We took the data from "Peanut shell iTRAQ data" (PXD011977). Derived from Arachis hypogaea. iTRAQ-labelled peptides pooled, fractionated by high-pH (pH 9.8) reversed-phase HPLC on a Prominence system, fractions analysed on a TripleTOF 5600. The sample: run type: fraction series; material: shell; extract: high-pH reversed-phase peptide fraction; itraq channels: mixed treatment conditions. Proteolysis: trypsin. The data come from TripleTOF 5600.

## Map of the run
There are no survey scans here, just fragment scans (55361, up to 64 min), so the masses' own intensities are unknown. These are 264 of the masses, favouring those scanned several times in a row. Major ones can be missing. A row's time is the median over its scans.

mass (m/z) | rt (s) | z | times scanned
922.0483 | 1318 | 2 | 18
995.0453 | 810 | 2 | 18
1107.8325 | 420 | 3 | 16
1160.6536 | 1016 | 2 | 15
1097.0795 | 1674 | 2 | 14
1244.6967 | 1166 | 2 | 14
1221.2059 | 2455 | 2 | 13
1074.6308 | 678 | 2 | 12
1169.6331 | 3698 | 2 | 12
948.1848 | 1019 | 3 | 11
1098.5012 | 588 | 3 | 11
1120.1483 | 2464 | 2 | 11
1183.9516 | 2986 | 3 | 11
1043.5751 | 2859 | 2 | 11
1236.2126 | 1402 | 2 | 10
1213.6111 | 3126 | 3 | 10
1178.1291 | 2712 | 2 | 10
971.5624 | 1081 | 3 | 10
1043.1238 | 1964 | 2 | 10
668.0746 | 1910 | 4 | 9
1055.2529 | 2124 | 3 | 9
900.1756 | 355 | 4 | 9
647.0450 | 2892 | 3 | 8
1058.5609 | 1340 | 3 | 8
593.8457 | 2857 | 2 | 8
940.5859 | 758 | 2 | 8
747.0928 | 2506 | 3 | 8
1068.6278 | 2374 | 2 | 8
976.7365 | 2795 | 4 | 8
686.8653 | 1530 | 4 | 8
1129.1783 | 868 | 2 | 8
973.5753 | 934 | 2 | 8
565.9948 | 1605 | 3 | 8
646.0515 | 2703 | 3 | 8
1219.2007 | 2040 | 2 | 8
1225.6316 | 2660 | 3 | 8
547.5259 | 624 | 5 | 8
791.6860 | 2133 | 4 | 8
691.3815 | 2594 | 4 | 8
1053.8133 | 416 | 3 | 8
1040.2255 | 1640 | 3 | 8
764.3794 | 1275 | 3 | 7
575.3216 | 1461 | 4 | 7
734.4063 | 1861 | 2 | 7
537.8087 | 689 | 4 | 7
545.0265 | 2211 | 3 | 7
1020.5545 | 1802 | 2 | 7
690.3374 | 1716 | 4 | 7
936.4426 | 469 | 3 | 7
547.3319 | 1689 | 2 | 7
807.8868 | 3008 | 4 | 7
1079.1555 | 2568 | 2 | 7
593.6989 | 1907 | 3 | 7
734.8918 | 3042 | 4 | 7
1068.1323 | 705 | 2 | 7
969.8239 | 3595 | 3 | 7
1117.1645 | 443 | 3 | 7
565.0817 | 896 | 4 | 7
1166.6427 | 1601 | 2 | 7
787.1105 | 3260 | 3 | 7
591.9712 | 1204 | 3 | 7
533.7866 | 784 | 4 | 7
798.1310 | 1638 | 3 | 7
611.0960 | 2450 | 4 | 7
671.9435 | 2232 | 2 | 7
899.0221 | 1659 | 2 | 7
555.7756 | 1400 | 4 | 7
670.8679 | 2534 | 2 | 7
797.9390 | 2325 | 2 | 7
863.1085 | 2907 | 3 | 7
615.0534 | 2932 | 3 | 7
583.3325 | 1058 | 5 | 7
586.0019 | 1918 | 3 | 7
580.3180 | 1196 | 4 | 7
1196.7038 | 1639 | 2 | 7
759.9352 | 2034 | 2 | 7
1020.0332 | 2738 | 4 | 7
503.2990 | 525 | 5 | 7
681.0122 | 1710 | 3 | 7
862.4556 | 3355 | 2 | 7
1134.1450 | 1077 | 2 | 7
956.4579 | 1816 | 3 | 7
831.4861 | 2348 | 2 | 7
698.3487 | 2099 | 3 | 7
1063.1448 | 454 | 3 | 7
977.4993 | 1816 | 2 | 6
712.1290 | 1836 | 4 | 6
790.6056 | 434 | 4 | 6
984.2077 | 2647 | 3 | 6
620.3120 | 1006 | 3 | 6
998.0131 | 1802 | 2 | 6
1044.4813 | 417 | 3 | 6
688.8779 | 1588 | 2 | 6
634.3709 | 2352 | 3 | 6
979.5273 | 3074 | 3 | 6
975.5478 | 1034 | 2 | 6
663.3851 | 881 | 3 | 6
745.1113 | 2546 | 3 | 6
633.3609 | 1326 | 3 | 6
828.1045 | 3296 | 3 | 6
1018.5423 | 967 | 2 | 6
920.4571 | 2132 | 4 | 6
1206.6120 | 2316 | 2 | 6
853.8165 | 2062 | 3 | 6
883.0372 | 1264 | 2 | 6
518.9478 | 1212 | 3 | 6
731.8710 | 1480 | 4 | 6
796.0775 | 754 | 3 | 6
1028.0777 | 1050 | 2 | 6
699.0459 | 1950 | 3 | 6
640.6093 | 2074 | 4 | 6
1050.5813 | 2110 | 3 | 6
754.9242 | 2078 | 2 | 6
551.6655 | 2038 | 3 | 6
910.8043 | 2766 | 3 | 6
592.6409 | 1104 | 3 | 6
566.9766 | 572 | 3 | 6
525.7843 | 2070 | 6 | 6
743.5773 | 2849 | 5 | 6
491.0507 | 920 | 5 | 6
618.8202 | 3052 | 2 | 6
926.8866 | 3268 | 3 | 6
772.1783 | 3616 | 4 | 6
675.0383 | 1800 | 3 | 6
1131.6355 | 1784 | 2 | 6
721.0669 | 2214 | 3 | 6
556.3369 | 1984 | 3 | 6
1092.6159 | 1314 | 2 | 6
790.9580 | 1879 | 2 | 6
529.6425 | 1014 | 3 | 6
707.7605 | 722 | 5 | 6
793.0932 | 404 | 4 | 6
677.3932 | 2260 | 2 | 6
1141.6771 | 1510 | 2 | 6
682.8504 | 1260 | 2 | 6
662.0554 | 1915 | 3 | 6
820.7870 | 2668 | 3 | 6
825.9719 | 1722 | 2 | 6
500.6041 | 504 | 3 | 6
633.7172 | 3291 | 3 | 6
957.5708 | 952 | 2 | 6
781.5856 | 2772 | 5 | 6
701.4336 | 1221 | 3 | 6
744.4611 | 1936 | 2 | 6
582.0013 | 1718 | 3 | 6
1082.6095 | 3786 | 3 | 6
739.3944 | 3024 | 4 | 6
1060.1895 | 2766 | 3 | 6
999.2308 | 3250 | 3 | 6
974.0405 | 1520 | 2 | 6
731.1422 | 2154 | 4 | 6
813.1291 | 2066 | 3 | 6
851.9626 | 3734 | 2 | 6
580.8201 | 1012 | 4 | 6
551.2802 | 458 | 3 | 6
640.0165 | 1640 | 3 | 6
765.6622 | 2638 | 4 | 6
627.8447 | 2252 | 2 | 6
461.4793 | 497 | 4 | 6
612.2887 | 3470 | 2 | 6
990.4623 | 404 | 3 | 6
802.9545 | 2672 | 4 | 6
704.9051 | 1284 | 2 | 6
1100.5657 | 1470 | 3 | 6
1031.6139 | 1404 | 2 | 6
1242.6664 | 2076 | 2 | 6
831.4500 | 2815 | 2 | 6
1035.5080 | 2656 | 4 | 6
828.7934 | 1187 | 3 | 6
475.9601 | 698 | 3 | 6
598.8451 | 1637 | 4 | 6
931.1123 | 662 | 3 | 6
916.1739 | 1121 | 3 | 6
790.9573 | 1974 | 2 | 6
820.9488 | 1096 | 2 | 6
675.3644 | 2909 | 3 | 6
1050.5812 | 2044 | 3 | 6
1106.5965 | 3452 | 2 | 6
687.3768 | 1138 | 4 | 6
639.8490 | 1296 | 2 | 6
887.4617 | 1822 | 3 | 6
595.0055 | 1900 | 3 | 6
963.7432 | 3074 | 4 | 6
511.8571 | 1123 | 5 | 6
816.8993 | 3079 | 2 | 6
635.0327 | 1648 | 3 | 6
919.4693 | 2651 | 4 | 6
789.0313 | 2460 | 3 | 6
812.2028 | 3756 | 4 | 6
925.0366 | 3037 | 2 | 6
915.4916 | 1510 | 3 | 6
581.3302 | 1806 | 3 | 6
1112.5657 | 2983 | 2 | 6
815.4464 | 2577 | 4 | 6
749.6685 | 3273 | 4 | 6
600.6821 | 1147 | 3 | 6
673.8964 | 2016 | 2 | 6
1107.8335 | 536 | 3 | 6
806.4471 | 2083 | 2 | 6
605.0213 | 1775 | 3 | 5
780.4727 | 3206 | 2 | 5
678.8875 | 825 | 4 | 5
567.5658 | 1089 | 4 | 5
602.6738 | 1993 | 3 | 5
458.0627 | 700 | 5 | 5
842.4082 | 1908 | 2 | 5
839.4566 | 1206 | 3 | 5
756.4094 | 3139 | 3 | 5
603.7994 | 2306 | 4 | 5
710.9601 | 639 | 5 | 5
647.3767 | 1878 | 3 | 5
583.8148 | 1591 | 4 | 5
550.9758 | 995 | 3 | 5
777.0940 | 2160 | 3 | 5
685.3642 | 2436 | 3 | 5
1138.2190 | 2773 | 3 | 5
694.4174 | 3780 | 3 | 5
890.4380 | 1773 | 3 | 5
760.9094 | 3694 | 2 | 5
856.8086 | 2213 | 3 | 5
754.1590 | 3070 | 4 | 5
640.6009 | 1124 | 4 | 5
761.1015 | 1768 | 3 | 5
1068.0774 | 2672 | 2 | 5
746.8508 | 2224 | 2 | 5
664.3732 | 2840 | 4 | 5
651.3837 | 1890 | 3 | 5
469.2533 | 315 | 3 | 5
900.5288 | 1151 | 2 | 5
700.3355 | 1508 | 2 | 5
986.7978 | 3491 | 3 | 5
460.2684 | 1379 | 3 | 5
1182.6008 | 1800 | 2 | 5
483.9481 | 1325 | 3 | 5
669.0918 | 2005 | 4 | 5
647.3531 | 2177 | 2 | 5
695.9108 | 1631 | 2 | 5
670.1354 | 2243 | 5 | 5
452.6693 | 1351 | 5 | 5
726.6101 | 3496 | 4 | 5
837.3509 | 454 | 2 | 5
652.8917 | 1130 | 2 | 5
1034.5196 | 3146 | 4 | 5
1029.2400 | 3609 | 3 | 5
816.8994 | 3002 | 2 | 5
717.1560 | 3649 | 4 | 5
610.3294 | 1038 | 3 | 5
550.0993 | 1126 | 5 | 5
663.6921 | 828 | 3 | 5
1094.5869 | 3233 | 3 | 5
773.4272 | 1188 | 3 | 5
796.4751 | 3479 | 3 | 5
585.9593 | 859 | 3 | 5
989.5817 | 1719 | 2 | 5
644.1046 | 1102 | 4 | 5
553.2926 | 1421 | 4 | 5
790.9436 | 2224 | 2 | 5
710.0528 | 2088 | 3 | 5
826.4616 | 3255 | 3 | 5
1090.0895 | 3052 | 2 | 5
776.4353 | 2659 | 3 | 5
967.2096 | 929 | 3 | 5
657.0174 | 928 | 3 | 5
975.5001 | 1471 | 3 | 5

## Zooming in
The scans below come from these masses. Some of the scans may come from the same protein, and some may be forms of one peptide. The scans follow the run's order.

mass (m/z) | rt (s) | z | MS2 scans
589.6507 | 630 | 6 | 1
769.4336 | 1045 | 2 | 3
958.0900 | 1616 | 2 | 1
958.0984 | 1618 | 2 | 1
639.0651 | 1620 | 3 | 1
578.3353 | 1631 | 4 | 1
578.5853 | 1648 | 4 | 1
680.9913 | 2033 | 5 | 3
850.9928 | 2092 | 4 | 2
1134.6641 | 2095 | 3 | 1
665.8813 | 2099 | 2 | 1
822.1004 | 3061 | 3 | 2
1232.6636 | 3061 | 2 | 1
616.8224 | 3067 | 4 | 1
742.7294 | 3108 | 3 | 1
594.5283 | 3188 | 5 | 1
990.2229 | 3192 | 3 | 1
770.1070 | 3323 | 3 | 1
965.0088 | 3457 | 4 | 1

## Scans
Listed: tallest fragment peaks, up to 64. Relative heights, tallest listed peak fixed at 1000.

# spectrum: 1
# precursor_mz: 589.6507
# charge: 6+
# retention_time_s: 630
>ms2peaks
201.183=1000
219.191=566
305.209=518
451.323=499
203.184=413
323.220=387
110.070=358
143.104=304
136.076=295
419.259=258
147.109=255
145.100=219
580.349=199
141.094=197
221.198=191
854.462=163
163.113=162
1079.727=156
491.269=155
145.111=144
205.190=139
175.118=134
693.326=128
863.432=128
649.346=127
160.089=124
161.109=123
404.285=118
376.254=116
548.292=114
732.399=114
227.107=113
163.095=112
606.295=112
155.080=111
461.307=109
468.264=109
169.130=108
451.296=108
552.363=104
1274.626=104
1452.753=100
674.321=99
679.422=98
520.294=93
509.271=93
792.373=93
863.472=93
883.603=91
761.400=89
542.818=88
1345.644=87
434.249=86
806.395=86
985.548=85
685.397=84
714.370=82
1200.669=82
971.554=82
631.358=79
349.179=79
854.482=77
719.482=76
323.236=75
Identified fragments:
y1 +K[+304.2054] 451.323
y2 +K[+304.2054] 883.603
y4 +PV 1079.727
b1 +[+304.2054]-N 419.259
b2 +E 548.292
b4 +ED 792.373
a2 520.294
a3 649.346
First choice: [+304.2054]-NEEDK[+304.2054]ETLQADGDAAEEPVK[+304.2054]K[+304.2054] - fairly high

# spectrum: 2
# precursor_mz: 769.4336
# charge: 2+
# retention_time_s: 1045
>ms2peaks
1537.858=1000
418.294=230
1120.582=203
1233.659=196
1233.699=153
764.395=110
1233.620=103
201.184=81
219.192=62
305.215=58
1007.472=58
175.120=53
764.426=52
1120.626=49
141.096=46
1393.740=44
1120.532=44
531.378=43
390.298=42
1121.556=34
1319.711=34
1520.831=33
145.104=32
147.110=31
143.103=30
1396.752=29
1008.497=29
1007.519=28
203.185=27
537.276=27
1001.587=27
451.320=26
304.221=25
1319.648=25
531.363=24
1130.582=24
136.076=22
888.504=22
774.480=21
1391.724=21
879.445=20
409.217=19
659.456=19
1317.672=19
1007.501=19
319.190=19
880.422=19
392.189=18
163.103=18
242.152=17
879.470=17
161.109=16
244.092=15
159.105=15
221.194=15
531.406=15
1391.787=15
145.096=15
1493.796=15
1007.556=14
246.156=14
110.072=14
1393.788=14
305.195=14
Identified fragments:
y1 +R 175.120
y2 +A 246.156
y3 +Y 409.217
y4 +Q 537.276
y6 +NI 764.395
y8 +QD 1007.501
y9 +I 1120.582
b1 +[+304.2054]-I 418.294
b2 +I 531.378
b5 +QDN 888.504
b6 +I 1001.587
y3-NH3 392.189
a1 390.298
prec 1537.858
immonium Y 136.076
First choice: [+304.2054]-IIQDNIQYAR - high

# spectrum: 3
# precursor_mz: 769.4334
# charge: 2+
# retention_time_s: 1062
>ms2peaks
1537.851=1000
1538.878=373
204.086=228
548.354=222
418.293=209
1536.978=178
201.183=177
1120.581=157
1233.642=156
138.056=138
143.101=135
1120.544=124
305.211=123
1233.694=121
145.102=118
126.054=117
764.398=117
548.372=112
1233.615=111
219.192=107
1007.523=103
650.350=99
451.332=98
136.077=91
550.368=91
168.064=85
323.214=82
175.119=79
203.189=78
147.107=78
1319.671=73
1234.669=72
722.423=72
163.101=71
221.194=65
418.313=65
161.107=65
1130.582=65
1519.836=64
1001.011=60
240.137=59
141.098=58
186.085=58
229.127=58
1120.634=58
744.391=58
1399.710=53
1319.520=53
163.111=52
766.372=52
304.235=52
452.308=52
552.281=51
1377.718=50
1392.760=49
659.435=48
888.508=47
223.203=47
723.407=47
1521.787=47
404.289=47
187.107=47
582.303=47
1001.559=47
Same precursor as scan 2 and at about the same time. Recurring here: that scan's b1, b5, y1, y6 and y9.
Identified fragments:
y1 +R 175.119
y5 650.350
y6 +N 764.398
y9 +IQD 1120.581
b1 +[+304.2054]-I 418.293
b3 +IQ 659.435
b5 +DN 888.508
y2-NH3 229.127
y9-NH3^2+ 552.281
prec 1537.851
immonium Y 136.077
cleaved tag 305.211
First choice: [+304.2054]-IIQDNIQYAR - fairly high

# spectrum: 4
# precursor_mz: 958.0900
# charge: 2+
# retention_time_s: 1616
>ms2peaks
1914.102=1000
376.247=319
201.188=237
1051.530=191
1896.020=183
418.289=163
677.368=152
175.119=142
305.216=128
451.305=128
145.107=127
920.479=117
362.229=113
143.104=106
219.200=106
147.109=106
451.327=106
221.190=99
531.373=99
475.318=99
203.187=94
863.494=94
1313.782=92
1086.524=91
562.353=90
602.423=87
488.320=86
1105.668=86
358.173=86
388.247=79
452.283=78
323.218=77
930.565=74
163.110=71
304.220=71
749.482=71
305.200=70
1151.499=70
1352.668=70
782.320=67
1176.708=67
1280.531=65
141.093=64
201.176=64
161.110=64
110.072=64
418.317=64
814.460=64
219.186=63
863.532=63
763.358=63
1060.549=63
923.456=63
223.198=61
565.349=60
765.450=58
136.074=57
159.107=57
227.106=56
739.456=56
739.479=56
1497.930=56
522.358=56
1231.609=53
Identified fragments:
y1 +K[+304.2054] 451.327
y2 +A 522.358
y4 +NL 749.482
y6^2+ +LL 488.320
y9 +GGS 1176.708
y10 +H 1313.782
y12 +IA 1497.930
b1 +[+304.2054]-L 418.289
b2 +I 531.373
b3 +A 602.423
b4 +H 739.479
immonium H 110.072
First choice: [+304.2054]-LIAHGGSLLNLAK[+304.2054] - fairly high

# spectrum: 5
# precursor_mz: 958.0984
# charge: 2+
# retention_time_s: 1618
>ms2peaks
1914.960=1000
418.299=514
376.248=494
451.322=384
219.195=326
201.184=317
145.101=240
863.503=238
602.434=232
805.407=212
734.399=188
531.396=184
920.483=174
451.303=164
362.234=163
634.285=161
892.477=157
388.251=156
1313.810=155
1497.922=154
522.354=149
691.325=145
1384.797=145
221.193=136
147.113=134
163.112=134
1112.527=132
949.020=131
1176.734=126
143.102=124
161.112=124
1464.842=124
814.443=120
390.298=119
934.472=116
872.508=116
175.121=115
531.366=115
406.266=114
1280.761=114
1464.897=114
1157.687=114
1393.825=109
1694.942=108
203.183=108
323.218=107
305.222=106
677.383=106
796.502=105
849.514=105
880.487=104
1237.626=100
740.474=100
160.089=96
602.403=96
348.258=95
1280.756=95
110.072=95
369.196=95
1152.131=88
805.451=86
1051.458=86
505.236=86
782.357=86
The same precursor as scan 4 and at about the same time. Shared peaks include that scan's b1, y1, y2, y9, y10 and y12.
Identified fragments:
y1 +K[+304.2054] 451.322
y2 +A 522.354
y9 1176.734
y10 +H 1313.810
y11 +A 1384.797
y12 +I 1497.922
b1 +[+304.2054]-L 418.299
b5 796.502
b10 1280.761
b11 +L 1393.825
b12 +A 1464.897
a1 390.298
immonium H 110.072
First choice: [+304.2054]-LIAHGGSLLNLAK[+304.2054] - high

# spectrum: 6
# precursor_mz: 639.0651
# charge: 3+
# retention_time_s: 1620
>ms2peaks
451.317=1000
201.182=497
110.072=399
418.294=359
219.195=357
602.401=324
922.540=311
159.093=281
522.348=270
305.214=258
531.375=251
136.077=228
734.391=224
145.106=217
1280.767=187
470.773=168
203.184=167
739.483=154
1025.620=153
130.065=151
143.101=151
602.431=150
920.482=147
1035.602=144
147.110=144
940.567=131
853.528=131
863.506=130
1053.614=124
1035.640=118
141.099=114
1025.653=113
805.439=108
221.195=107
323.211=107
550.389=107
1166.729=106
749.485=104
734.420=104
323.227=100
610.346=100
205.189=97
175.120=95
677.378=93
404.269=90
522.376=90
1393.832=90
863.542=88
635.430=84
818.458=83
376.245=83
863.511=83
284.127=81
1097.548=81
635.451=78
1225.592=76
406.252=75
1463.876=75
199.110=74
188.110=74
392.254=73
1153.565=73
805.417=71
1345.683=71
Same neutral mass as scan 4, in a different charge state and at about the same time. Shared peaks include scan 4's b1, b2, b4, y1, y2 and y4.
Identified fragments:
y1 +K[+304.2054] 451.317
y2 +A 522.348
y3 +L 635.430
y4 +N 749.485
b1 +[+304.2054]-L 418.294
b2 +I 531.375
b4 +AH 739.483
b6 +GG 853.528
b7 +S 940.567
b7^2+ 470.773
b9 +LL 1166.729
b10 +N 1280.767
b11 +L 1393.832
b7-H2O 922.540
b8-H2O 1035.640
immonium H 110.072
cleaved tag 305.214
First choice: [+304.2054]-LIAHGGSLLNLAK[+304.2054] - high

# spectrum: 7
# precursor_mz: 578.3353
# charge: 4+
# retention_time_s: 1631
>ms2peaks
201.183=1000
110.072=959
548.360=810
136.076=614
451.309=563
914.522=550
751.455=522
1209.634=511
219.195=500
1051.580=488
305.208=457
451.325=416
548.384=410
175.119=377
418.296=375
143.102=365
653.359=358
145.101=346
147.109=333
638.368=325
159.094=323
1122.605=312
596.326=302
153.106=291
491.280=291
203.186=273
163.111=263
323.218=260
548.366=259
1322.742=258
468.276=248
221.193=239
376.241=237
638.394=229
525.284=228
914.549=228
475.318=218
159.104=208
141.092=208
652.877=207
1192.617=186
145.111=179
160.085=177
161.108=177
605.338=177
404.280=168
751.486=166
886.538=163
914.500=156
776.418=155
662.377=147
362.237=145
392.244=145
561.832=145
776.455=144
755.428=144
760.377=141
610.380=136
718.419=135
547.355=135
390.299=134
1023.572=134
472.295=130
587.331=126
Identified fragments:
y1 +K[+304.2054] 451.325
y2 +P 548.366
b1 +[+304.2054]-Y 468.276
b2 +G 525.284
b3 +L 638.368
b4 +I 751.455
b5 +Y 914.522
b6 +H 1051.580
b7 +A 1122.605
b8 +S 1209.634
b8^2+ 605.338
b9 +L 1322.742
b10^2+ +I 718.419
b8-H2O^2+ 596.326
b9-H2O^2+ 652.877
a3 610.380
immonium H 110.072
immonium Y 136.076
cleaved tag 305.208
First choice: [+304.2054]-YGLIYHASLIGQAAPK[+304.2054] - high

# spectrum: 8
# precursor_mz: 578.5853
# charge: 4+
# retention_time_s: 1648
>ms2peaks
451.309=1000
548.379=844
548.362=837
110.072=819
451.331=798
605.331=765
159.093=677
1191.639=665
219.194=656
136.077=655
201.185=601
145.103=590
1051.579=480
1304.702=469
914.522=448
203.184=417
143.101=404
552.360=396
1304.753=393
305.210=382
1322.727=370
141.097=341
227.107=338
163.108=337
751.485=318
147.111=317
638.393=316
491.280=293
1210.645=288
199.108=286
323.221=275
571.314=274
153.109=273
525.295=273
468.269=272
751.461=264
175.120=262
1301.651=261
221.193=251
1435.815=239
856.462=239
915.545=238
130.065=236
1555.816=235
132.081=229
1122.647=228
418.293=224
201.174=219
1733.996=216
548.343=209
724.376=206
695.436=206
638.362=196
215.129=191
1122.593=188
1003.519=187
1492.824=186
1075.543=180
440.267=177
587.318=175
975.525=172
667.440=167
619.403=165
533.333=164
Identified fragments:
y1 +K[+304.2054] 451.309
y2 +P 548.379
y3 +A 619.403
b1 +[+304.2054]-Y 468.269
b2 +G 525.295
b4 +LI 751.461
b5 +Y 914.522
b6 +H 1051.579
b8^2+ +AS 605.331
b9 +L 1322.727
b10 +I 1435.815
b11 +G 1492.824
b8-H2O 1191.639
b9-H2O 1304.702
immonium H 110.072
immonium Y 136.077
cleaved tag 305.210
First choice: [+304.2054]-YGLIYHASLIGQAAPK[+304.2054] picked at isotope +1 - medium; alternatively [+304.2054]-YGLIYHASLIGQ[+0.9840]AAPK[+304.2054] - very low
The extra dalton could be deamidation or an isotope peak.

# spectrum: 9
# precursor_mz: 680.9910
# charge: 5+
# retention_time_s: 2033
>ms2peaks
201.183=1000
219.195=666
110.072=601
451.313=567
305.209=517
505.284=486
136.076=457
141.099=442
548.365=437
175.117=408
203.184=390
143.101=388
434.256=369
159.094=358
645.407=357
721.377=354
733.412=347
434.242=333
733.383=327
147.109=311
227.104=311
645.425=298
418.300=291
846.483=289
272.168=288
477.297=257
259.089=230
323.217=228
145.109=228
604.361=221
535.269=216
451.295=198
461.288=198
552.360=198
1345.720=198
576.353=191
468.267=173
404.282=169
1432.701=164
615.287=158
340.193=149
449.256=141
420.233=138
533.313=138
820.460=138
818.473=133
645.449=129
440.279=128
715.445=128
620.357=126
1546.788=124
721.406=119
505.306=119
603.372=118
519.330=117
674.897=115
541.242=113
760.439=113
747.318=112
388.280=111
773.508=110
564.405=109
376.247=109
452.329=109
Identified fragments:
y1 +K[+304.2054] 451.313
y2 +P 548.365
y3 +P 645.425
y3^2+ 323.217
b1 +[+304.2054]-E 434.256
b2 +A 505.284
b3 +V 604.361
b4 +E 733.412
b5 +L 846.483
a2 477.297
int(PELYED) 747.318
immonium H 110.072
immonium Y 136.076
First choice: [+304.2054]-EAVELPLTHPELYEDIGIK[+304.2054]PPK[+304.2054] - fairly high

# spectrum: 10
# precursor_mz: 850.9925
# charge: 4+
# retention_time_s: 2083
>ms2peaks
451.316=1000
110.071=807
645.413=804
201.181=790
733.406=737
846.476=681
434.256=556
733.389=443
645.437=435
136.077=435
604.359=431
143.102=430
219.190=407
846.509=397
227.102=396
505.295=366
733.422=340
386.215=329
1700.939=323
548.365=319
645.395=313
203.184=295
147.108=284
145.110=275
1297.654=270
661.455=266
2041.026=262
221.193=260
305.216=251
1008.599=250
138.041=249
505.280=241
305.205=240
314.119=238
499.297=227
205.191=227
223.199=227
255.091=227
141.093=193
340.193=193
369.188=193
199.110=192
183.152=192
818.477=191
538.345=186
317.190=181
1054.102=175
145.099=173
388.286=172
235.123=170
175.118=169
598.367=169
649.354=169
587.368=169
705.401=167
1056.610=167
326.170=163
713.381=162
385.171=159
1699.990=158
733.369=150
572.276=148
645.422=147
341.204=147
The same neutral mass as scan 9, in a different charge state. Recurring here: that scan's b1, b2, b3, b4, b5, y1, y2 and y3.
Identified fragments:
y1 +K[+304.2054] 451.316
y2 +P 548.365
y3 +P 645.422
y13^2+ 1054.102
b1 +[+304.2054]-E 434.256
b2 +A 505.295
b3 +V 604.359
b4 +E 733.406
b5 +L 846.476
b7 +PL 1056.610
b15 2041.026
a4 705.401
immonium H 110.071
immonium Y 136.077
First choice: [+304.2054]-EAVELPLTHPELYEDIGIK[+304.2054]PPK[+304.2054] - high

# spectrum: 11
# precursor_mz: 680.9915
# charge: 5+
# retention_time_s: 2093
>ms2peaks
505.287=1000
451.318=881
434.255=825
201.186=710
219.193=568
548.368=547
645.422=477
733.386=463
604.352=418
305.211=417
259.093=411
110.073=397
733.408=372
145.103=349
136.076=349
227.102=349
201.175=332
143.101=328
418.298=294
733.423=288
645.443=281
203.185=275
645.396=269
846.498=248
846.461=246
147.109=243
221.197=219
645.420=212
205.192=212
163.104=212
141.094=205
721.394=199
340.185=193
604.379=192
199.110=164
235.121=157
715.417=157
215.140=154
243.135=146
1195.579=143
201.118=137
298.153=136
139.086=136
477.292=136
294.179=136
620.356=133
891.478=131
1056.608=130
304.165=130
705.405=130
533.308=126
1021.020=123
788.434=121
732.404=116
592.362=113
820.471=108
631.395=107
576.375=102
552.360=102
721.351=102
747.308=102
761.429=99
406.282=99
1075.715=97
The same precursor as scan 9. Shared peaks include scan 9's b1, b2, b3, b4, b5, y1, y2 and y3.
Identified fragments:
y1 +K[+304.2054] 451.318
y2 +P 548.368
y3 +P 645.422
b1 +[+304.2054]-E 434.255
b2 +A 505.287
b3 +V 604.352
b4 +E 733.408
b5 +L 846.498
b7 +PL 1056.608
b15^2+ 1021.020
a2 477.292
a3 576.375
a4 705.405
int(ELP) 340.185
immonium H 110.073
immonium Y 136.076
cleaved tag 305.211
First choice: [+304.2054]-EAVELPLTHPELYEDIGIK[+304.2054]PPK[+304.2054] - fairly high

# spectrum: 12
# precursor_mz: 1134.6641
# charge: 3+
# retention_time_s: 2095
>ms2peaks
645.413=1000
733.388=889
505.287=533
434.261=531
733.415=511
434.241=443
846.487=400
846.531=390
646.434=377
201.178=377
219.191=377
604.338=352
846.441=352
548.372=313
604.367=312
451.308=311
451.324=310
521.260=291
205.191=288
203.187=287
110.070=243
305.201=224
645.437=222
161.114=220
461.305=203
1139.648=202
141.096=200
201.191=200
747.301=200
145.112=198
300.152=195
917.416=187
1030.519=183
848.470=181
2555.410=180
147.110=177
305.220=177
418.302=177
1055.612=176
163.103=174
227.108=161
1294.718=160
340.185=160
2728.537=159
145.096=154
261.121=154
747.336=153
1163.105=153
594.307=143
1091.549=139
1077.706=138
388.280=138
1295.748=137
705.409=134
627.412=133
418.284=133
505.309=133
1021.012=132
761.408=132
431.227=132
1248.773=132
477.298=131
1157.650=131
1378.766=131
Identified fragments:
y1 +K[+304.2054] 451.324
y2 +P 548.372
y3 +P 645.413
y4 +K[+304.2054] 1077.706
b1 +[+304.2054]-E 434.261
b2 +A 505.287
b3 +V 604.367
b4 +E 733.415
b5 +L 846.487
b8 +PLT 1157.650
b9 +H 1294.718
b15^2+ 1021.012
b19^2+ 1378.766
y3-H2O 627.412
b8-H2O 1139.648
a2 477.298
a4 705.409
int(AVE) 300.152
int(ELP) 340.185
immonium H 110.070
First choice: [+304.2054]-EAVELPLTHPELYEDIGIK[+304.2054]PPK[+304.2054] picked at isotope +1 - high

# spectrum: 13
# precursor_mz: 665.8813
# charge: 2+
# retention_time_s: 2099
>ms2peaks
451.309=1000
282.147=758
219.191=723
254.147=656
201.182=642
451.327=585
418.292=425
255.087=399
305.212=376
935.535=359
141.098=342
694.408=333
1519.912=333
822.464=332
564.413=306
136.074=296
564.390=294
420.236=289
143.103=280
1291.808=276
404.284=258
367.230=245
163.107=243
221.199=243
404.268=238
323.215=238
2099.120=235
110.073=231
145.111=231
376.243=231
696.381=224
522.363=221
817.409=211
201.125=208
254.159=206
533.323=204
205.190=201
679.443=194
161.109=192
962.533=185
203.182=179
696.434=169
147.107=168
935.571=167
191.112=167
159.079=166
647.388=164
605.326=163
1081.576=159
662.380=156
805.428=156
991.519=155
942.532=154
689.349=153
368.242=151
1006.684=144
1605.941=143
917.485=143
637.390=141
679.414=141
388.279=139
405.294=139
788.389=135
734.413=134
Identified fragments: no ion series assigned
First choice: not identified

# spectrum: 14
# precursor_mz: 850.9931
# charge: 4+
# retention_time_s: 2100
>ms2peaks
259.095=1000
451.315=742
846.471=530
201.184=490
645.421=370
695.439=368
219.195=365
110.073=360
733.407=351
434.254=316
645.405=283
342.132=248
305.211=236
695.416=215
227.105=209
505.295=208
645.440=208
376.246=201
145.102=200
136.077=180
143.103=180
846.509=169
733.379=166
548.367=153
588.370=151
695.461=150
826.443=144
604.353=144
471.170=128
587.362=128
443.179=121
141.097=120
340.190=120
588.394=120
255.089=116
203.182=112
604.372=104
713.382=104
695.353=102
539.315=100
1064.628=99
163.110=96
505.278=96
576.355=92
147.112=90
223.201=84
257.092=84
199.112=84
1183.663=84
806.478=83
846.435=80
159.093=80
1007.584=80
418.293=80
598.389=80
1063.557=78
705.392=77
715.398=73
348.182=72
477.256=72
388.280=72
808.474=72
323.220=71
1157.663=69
The same precursor as scan 10 and at about the same time. The peaks in common include that scan's b1, b2, b3, b4, b5, y1, y2 and y3.
Identified fragments:
y1 +K[+304.2054] 451.315
y2 +P 548.367
y3 +P 645.421
y3^2+ 323.220
b1 +[+304.2054]-E 434.254
b2 +A 505.295
b3 +V 604.353
b4 +E 733.407
b5 +L 846.471
b8 +PLT 1157.663
b4-H2O 715.398
a3 576.355
immonium H 110.073
immonium Y 136.077
cleaved tag 305.211
First choice: [+304.2054]-EAVELPLTHPELYEDIGIK[+304.2054]PPK[+304.2054] - fairly high

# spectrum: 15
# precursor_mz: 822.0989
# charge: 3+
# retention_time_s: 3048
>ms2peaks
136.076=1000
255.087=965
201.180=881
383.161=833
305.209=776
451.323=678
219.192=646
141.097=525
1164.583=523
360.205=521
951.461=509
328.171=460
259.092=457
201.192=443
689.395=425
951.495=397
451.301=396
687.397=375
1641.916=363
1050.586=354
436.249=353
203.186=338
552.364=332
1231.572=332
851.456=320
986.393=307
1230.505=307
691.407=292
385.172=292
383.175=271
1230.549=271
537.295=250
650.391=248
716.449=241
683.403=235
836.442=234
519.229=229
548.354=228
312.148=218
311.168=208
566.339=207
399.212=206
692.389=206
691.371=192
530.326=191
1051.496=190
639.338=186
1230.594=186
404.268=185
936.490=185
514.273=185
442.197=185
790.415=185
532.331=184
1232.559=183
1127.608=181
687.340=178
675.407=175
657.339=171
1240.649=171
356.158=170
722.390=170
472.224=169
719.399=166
Identified fragments:
y1 +K[+304.2054] 451.323
y2 +T 552.364
y3 +M 683.403
b1 +[+304.2054]-M 436.249
b2 +T 537.295
b3 +L 650.391
b5 +AD 836.442
b6 +D 951.461
b8 +VN 1164.583
cleaved tag 305.209
First choice: [+304.2054]-MTLADDVNLEEFVMTK[+304.2054] - high

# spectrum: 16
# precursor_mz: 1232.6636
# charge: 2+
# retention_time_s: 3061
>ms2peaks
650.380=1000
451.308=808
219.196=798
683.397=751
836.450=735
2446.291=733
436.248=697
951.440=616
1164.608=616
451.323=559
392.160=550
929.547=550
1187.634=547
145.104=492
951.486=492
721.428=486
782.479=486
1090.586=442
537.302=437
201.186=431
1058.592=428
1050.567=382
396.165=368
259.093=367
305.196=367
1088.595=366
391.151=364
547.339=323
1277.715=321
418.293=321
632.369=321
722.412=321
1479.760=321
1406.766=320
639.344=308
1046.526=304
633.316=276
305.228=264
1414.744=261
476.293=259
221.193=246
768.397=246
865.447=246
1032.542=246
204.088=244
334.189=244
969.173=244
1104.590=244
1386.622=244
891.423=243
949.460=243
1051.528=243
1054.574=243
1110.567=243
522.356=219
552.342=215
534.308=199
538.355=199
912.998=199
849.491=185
The same neutral mass as scan 15, at another charge and at about the same time. The peaks in common include scan 15's b1, b2, b3, b5, b8, y1 and y3.
Identified fragments:
y1 +K[+304.2054] 451.323
y3 +MT 683.397
y4 +V 782.479
y5 +F 929.547
y6 +E 1058.592
y7 +E 1187.634
y9 +NL 1414.744
b1 +[+304.2054]-M 436.248
b2 +T 537.302
b3 +L 650.380
b4 +A 721.428
b5 +D 836.450
b6 +D 951.486
b8 +VN 1164.608
b3-H2O 632.369
b7-H2O 1032.542
First choice: [+304.2054]-MTLADDVNLEEFVMTK[+304.2054] - high

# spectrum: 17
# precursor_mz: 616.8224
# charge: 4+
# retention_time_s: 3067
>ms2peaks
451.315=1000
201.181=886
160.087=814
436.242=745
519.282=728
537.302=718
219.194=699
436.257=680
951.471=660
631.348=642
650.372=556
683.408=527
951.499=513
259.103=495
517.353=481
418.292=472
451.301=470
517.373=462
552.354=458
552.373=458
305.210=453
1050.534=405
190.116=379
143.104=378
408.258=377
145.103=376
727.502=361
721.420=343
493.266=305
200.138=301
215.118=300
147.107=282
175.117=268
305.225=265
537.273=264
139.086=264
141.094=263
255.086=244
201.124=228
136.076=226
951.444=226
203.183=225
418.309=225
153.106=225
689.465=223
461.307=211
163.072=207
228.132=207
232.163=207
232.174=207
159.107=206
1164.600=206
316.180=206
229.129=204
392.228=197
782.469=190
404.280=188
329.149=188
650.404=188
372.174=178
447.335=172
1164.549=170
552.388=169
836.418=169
The same neutral mass as scan 15, in a different charge state and at about the same time. The peaks in common include scan 15's b1, b2, b6, b8, y1, y2 and y3.
Identified fragments:
y1 +K[+304.2054] 451.315
y2 +T 552.373
y3 +M 683.408
y4 +V 782.469
b1 +[+304.2054]-M 436.257
b2 +T 537.302
b3 +L 650.372
b4 +A 721.420
b6 +DD 951.471
b7 +V 1050.534
b8 +N 1164.600
b2-H2O 519.282
a1 408.258
int(LEE) 372.174
cleaved tag 305.210
First choice: [+304.2054]-MTLADDVNLEEFVMTK[+304.2054] - high

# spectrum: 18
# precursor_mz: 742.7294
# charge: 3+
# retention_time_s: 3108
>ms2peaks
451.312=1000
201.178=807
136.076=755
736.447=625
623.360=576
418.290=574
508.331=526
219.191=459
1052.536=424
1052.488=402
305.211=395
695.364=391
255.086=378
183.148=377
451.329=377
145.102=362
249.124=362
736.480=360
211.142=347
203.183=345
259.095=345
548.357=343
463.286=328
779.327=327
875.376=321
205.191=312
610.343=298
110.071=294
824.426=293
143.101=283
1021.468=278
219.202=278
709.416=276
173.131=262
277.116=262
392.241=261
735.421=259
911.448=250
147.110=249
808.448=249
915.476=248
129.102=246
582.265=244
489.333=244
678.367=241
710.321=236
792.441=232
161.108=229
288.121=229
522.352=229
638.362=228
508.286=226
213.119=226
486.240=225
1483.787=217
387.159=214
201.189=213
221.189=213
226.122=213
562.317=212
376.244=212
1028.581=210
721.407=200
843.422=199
Identified fragments:
y1 +K[+304.2054] 451.312
y2 +G 508.331
y3 +D 623.360
y4 +I 736.447
b2 +FE 277.116
b7 779.327
b8-NH3 875.376
a2 249.124
cleaved tag 305.211
First choice: FENTSEALEAATLLIDGK[+304.2054] - fairly high

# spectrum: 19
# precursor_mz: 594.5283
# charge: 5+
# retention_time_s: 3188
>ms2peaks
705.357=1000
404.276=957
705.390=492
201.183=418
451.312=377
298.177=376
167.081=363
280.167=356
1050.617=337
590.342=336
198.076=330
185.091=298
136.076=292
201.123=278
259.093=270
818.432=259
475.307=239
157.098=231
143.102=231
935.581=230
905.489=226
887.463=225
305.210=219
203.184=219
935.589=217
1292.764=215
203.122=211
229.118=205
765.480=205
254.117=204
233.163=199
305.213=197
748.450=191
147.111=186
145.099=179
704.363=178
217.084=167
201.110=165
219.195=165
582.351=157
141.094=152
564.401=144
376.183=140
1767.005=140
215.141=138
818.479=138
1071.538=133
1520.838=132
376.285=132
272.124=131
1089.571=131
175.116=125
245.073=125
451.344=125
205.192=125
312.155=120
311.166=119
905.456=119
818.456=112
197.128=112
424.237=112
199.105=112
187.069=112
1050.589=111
Identified fragments:
y1 +R 175.116
y4 +GTK[+304.2054] 765.480
y6 +AV 935.589
y7 +D 1050.617
y8^2+ +I 582.351
y9 +E 1292.764
y11 +ID 1520.838
y13 +VF 1767.005
b1 +[+304.2054]-V 404.276
b2 +A 475.307
b3 +D 590.342
b4 +D 705.357
b5 +L 818.456
b6 +S 905.489
b8 +PS 1089.571
y4-NH3 748.450
b6-H2O 887.463
b8-H2O 1071.538
a1 376.285
int(SPS) 272.124
int(FID) 376.183
cleaved tag 305.210
First choice: [+304.2054]-VADDLSPSIVFIDEIDAVGTK[+304.2054]R - high

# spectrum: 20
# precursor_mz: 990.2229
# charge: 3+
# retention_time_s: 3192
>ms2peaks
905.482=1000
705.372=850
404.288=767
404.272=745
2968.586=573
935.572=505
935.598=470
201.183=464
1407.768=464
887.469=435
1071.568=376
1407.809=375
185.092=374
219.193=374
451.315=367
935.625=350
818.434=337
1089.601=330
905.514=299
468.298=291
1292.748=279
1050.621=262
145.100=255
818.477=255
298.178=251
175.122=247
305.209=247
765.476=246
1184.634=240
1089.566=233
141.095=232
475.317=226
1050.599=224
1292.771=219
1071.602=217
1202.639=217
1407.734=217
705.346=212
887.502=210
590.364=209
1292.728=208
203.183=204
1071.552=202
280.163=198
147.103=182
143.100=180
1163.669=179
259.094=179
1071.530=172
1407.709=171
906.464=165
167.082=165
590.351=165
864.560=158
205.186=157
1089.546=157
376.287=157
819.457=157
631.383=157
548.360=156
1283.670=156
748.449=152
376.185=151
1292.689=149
The same neutral mass as scan 19, in a different charge state and at about the same time. Recurring here: scan 19's b4, b6, b8, y1, y4, y6, y7 and y9.
Identified fragments:
y1 +R 175.122
y4 +GTK[+304.2054] 765.476
y5 +V 864.560
y6 +A 935.598
y6^2+ 468.298
y7 +D 1050.621
y9 +EI 1292.748
y10 +D 1407.768
b1 +[+304.2054]-V 404.288
b2 +A 475.317
b3 +D 590.351
b4 +D 705.372
b6 +LS 905.482
b8 +PS 1089.566
b9 +I 1202.639
y4-NH3 748.449
b6-H2O 887.469
b8-H2O 1071.568
b9-H2O 1184.634
a1 376.287
int(LSP) 298.178
int(FID) 376.185
First choice: [+304.2054]-VADDLSPSIVFIDEIDAVGTK[+304.2054]R - high

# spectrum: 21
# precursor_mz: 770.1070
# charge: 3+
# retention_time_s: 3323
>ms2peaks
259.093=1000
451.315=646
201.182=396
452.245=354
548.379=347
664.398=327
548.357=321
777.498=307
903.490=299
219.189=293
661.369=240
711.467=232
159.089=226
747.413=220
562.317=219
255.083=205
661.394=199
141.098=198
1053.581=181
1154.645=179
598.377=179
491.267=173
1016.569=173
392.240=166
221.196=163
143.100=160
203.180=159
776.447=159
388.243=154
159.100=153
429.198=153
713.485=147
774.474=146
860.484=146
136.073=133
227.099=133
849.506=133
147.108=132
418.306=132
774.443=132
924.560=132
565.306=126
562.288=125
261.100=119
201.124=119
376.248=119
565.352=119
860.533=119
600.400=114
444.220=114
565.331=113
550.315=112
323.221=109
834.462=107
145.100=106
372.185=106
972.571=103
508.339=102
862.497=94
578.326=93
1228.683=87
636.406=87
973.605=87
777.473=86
Identified fragments:
y1 +K[+304.2054] 451.315
y2 +F 598.377
y3 +L 711.467
b1 +[+304.2054]-M[+15.9949] 452.245
b2 +L 565.331
b3 +V 664.398
b4 +L 777.473
b5 +F 924.560
b6 +E 1053.581
b7 +T 1154.645
b3-CH4SO 600.400
b4-CH4SO 713.485
a3 636.406
int(PAGFA) 444.220
First choice: [+304.2054]-M[+15.9949]LVLFETPAGFALFK[+304.2054] - high

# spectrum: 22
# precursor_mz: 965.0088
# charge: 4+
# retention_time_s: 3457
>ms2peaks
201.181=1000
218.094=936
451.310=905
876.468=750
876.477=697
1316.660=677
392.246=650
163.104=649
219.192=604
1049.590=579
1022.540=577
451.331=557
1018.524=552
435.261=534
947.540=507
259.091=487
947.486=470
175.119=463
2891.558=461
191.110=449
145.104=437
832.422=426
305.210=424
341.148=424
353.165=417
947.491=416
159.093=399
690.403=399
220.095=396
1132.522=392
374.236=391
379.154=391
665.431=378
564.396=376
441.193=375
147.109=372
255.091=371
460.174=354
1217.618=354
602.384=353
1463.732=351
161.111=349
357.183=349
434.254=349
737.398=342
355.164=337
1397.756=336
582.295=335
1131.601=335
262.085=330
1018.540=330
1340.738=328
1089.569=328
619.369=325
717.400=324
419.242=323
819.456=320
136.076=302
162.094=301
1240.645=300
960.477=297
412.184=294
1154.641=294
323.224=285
Identified fragments:
y1 +K[+304.2054] 451.310
y2 +L 564.396
y3 +T 665.431
y8 1154.641
y9 +W 1340.738
y10 +G 1397.756
b3 +[+304.2054]-TNV 619.369
b4 +A 690.403
b5 +E 819.456
b6 +G 876.477
b7 +A 947.491
b8 +A 1018.540
b9 +A 1089.569
b11 +AG 1217.618
prec-H2O^4+ 960.477
immonium W 159.093
cleaved tag 305.210
First choice: [+304.2054]-TNVAEGAAAAGMGSSSVPENAGLLGWAMSSLTLK[+304.2054] - fairly high

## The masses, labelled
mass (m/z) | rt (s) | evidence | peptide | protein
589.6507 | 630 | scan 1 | [+304.2054]-NEEDK[+304.2054]ETLQADGDAAEEPVK[+304.2054]K[+304.2054] | Nop domain-containing protein (A0A445E2V1)
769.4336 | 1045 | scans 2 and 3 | [+304.2054]-IIQDNIQYAR | Nop domain-containing protein (A0A445E2V1)
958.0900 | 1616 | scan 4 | [+304.2054]-LIAHGGSLLNLAK[+304.2054] | Nop domain-containing protein (A0A445E2V1)
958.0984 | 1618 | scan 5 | [+304.2054]-LIAHGGSLLNLAK[+304.2054] | Nop domain-containing protein (A0A445E2V1)
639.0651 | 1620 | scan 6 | [+304.2054]-LIAHGGSLLNLAK[+304.2054] | Nop domain-containing protein (A0A445E2V1)
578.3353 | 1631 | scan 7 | [+304.2054]-YGLIYHASLIGQAAPK[+304.2054] | Nop domain-containing protein (A0A445E2V1)
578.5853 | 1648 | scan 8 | [+304.2054]-YGLIYHASLIGQAAPK[+304.2054] picked at isotope +1 (uncertain) | Nop domain-containing protein (A0A445E2V1)
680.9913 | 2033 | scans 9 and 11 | [+304.2054]-EAVELPLTHPELYEDIGIK[+304.2054]PPK[+304.2054] | AAA+ ATPase domain-containing protein (A0A445CPZ1)
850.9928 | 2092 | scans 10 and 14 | [+304.2054]-EAVELPLTHPELYEDIGIK[+304.2054]PPK[+304.2054] | AAA+ ATPase domain-containing protein (A0A445CPZ1)
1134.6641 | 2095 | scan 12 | [+304.2054]-EAVELPLTHPELYEDIGIK[+304.2054]PPK[+304.2054] picked at isotope +1 | AAA+ ATPase domain-containing protein (A0A445CPZ1)
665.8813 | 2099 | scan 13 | unknown | -
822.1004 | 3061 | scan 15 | [+304.2054]-MTLADDVNLEEFVMTK[+304.2054] | AAA+ ATPase domain-containing protein (A0A445CPZ1)
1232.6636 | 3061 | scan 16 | [+304.2054]-MTLADDVNLEEFVMTK[+304.2054] | AAA+ ATPase domain-containing protein (A0A445CPZ1)
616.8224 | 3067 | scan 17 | [+304.2054]-MTLADDVNLEEFVMTK[+304.2054] | AAA+ ATPase domain-containing protein (A0A445CPZ1)
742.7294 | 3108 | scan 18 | FENTSEALEAATLLIDGK[+304.2054] | Nop domain-containing protein (A0A445E2V1)
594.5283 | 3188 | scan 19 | [+304.2054]-VADDLSPSIVFIDEIDAVGTK[+304.2054]R | AAA+ ATPase domain-containing protein (A0A445CPZ1)
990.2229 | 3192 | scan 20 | [+304.2054]-VADDLSPSIVFIDEIDAVGTK[+304.2054]R | AAA+ ATPase domain-containing protein (A0A445CPZ1)
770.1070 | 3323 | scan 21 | [+304.2054]-M[+15.9949]LVLFETPAGFALFK[+304.2054] | Nop domain-containing protein (A0A445E2V1)
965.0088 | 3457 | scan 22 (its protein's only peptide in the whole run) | [+304.2054]-TNVAEGAAAAGMGSSSVPENAGLLGWAMSSLTLK[+304.2054] | Protein kinase domain-containing protein (A0A445BJA7) (rests on one peptide)

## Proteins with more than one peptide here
- Scans 1, 2, 3, 4, 5, 6, 7, 8, 18 and 21: 6 peptides of Nop domain-containing protein (Ahy_A03g016320, A0A445E2V1). These scans cover residues 1-15, 50-67, 195-204, 296-308, 336-351 and 479-499 of its 553 residues.
- Scans 9, 10, 11, 12, 14, 15, 16, 17, 19 and 20: 3 peptides of AAA+ ATPase domain-containing protein (Ahy_A06g027839, A0A445CPZ1). These scans cover residues 205-226, 279-300 and 378-393 of its 446 residues.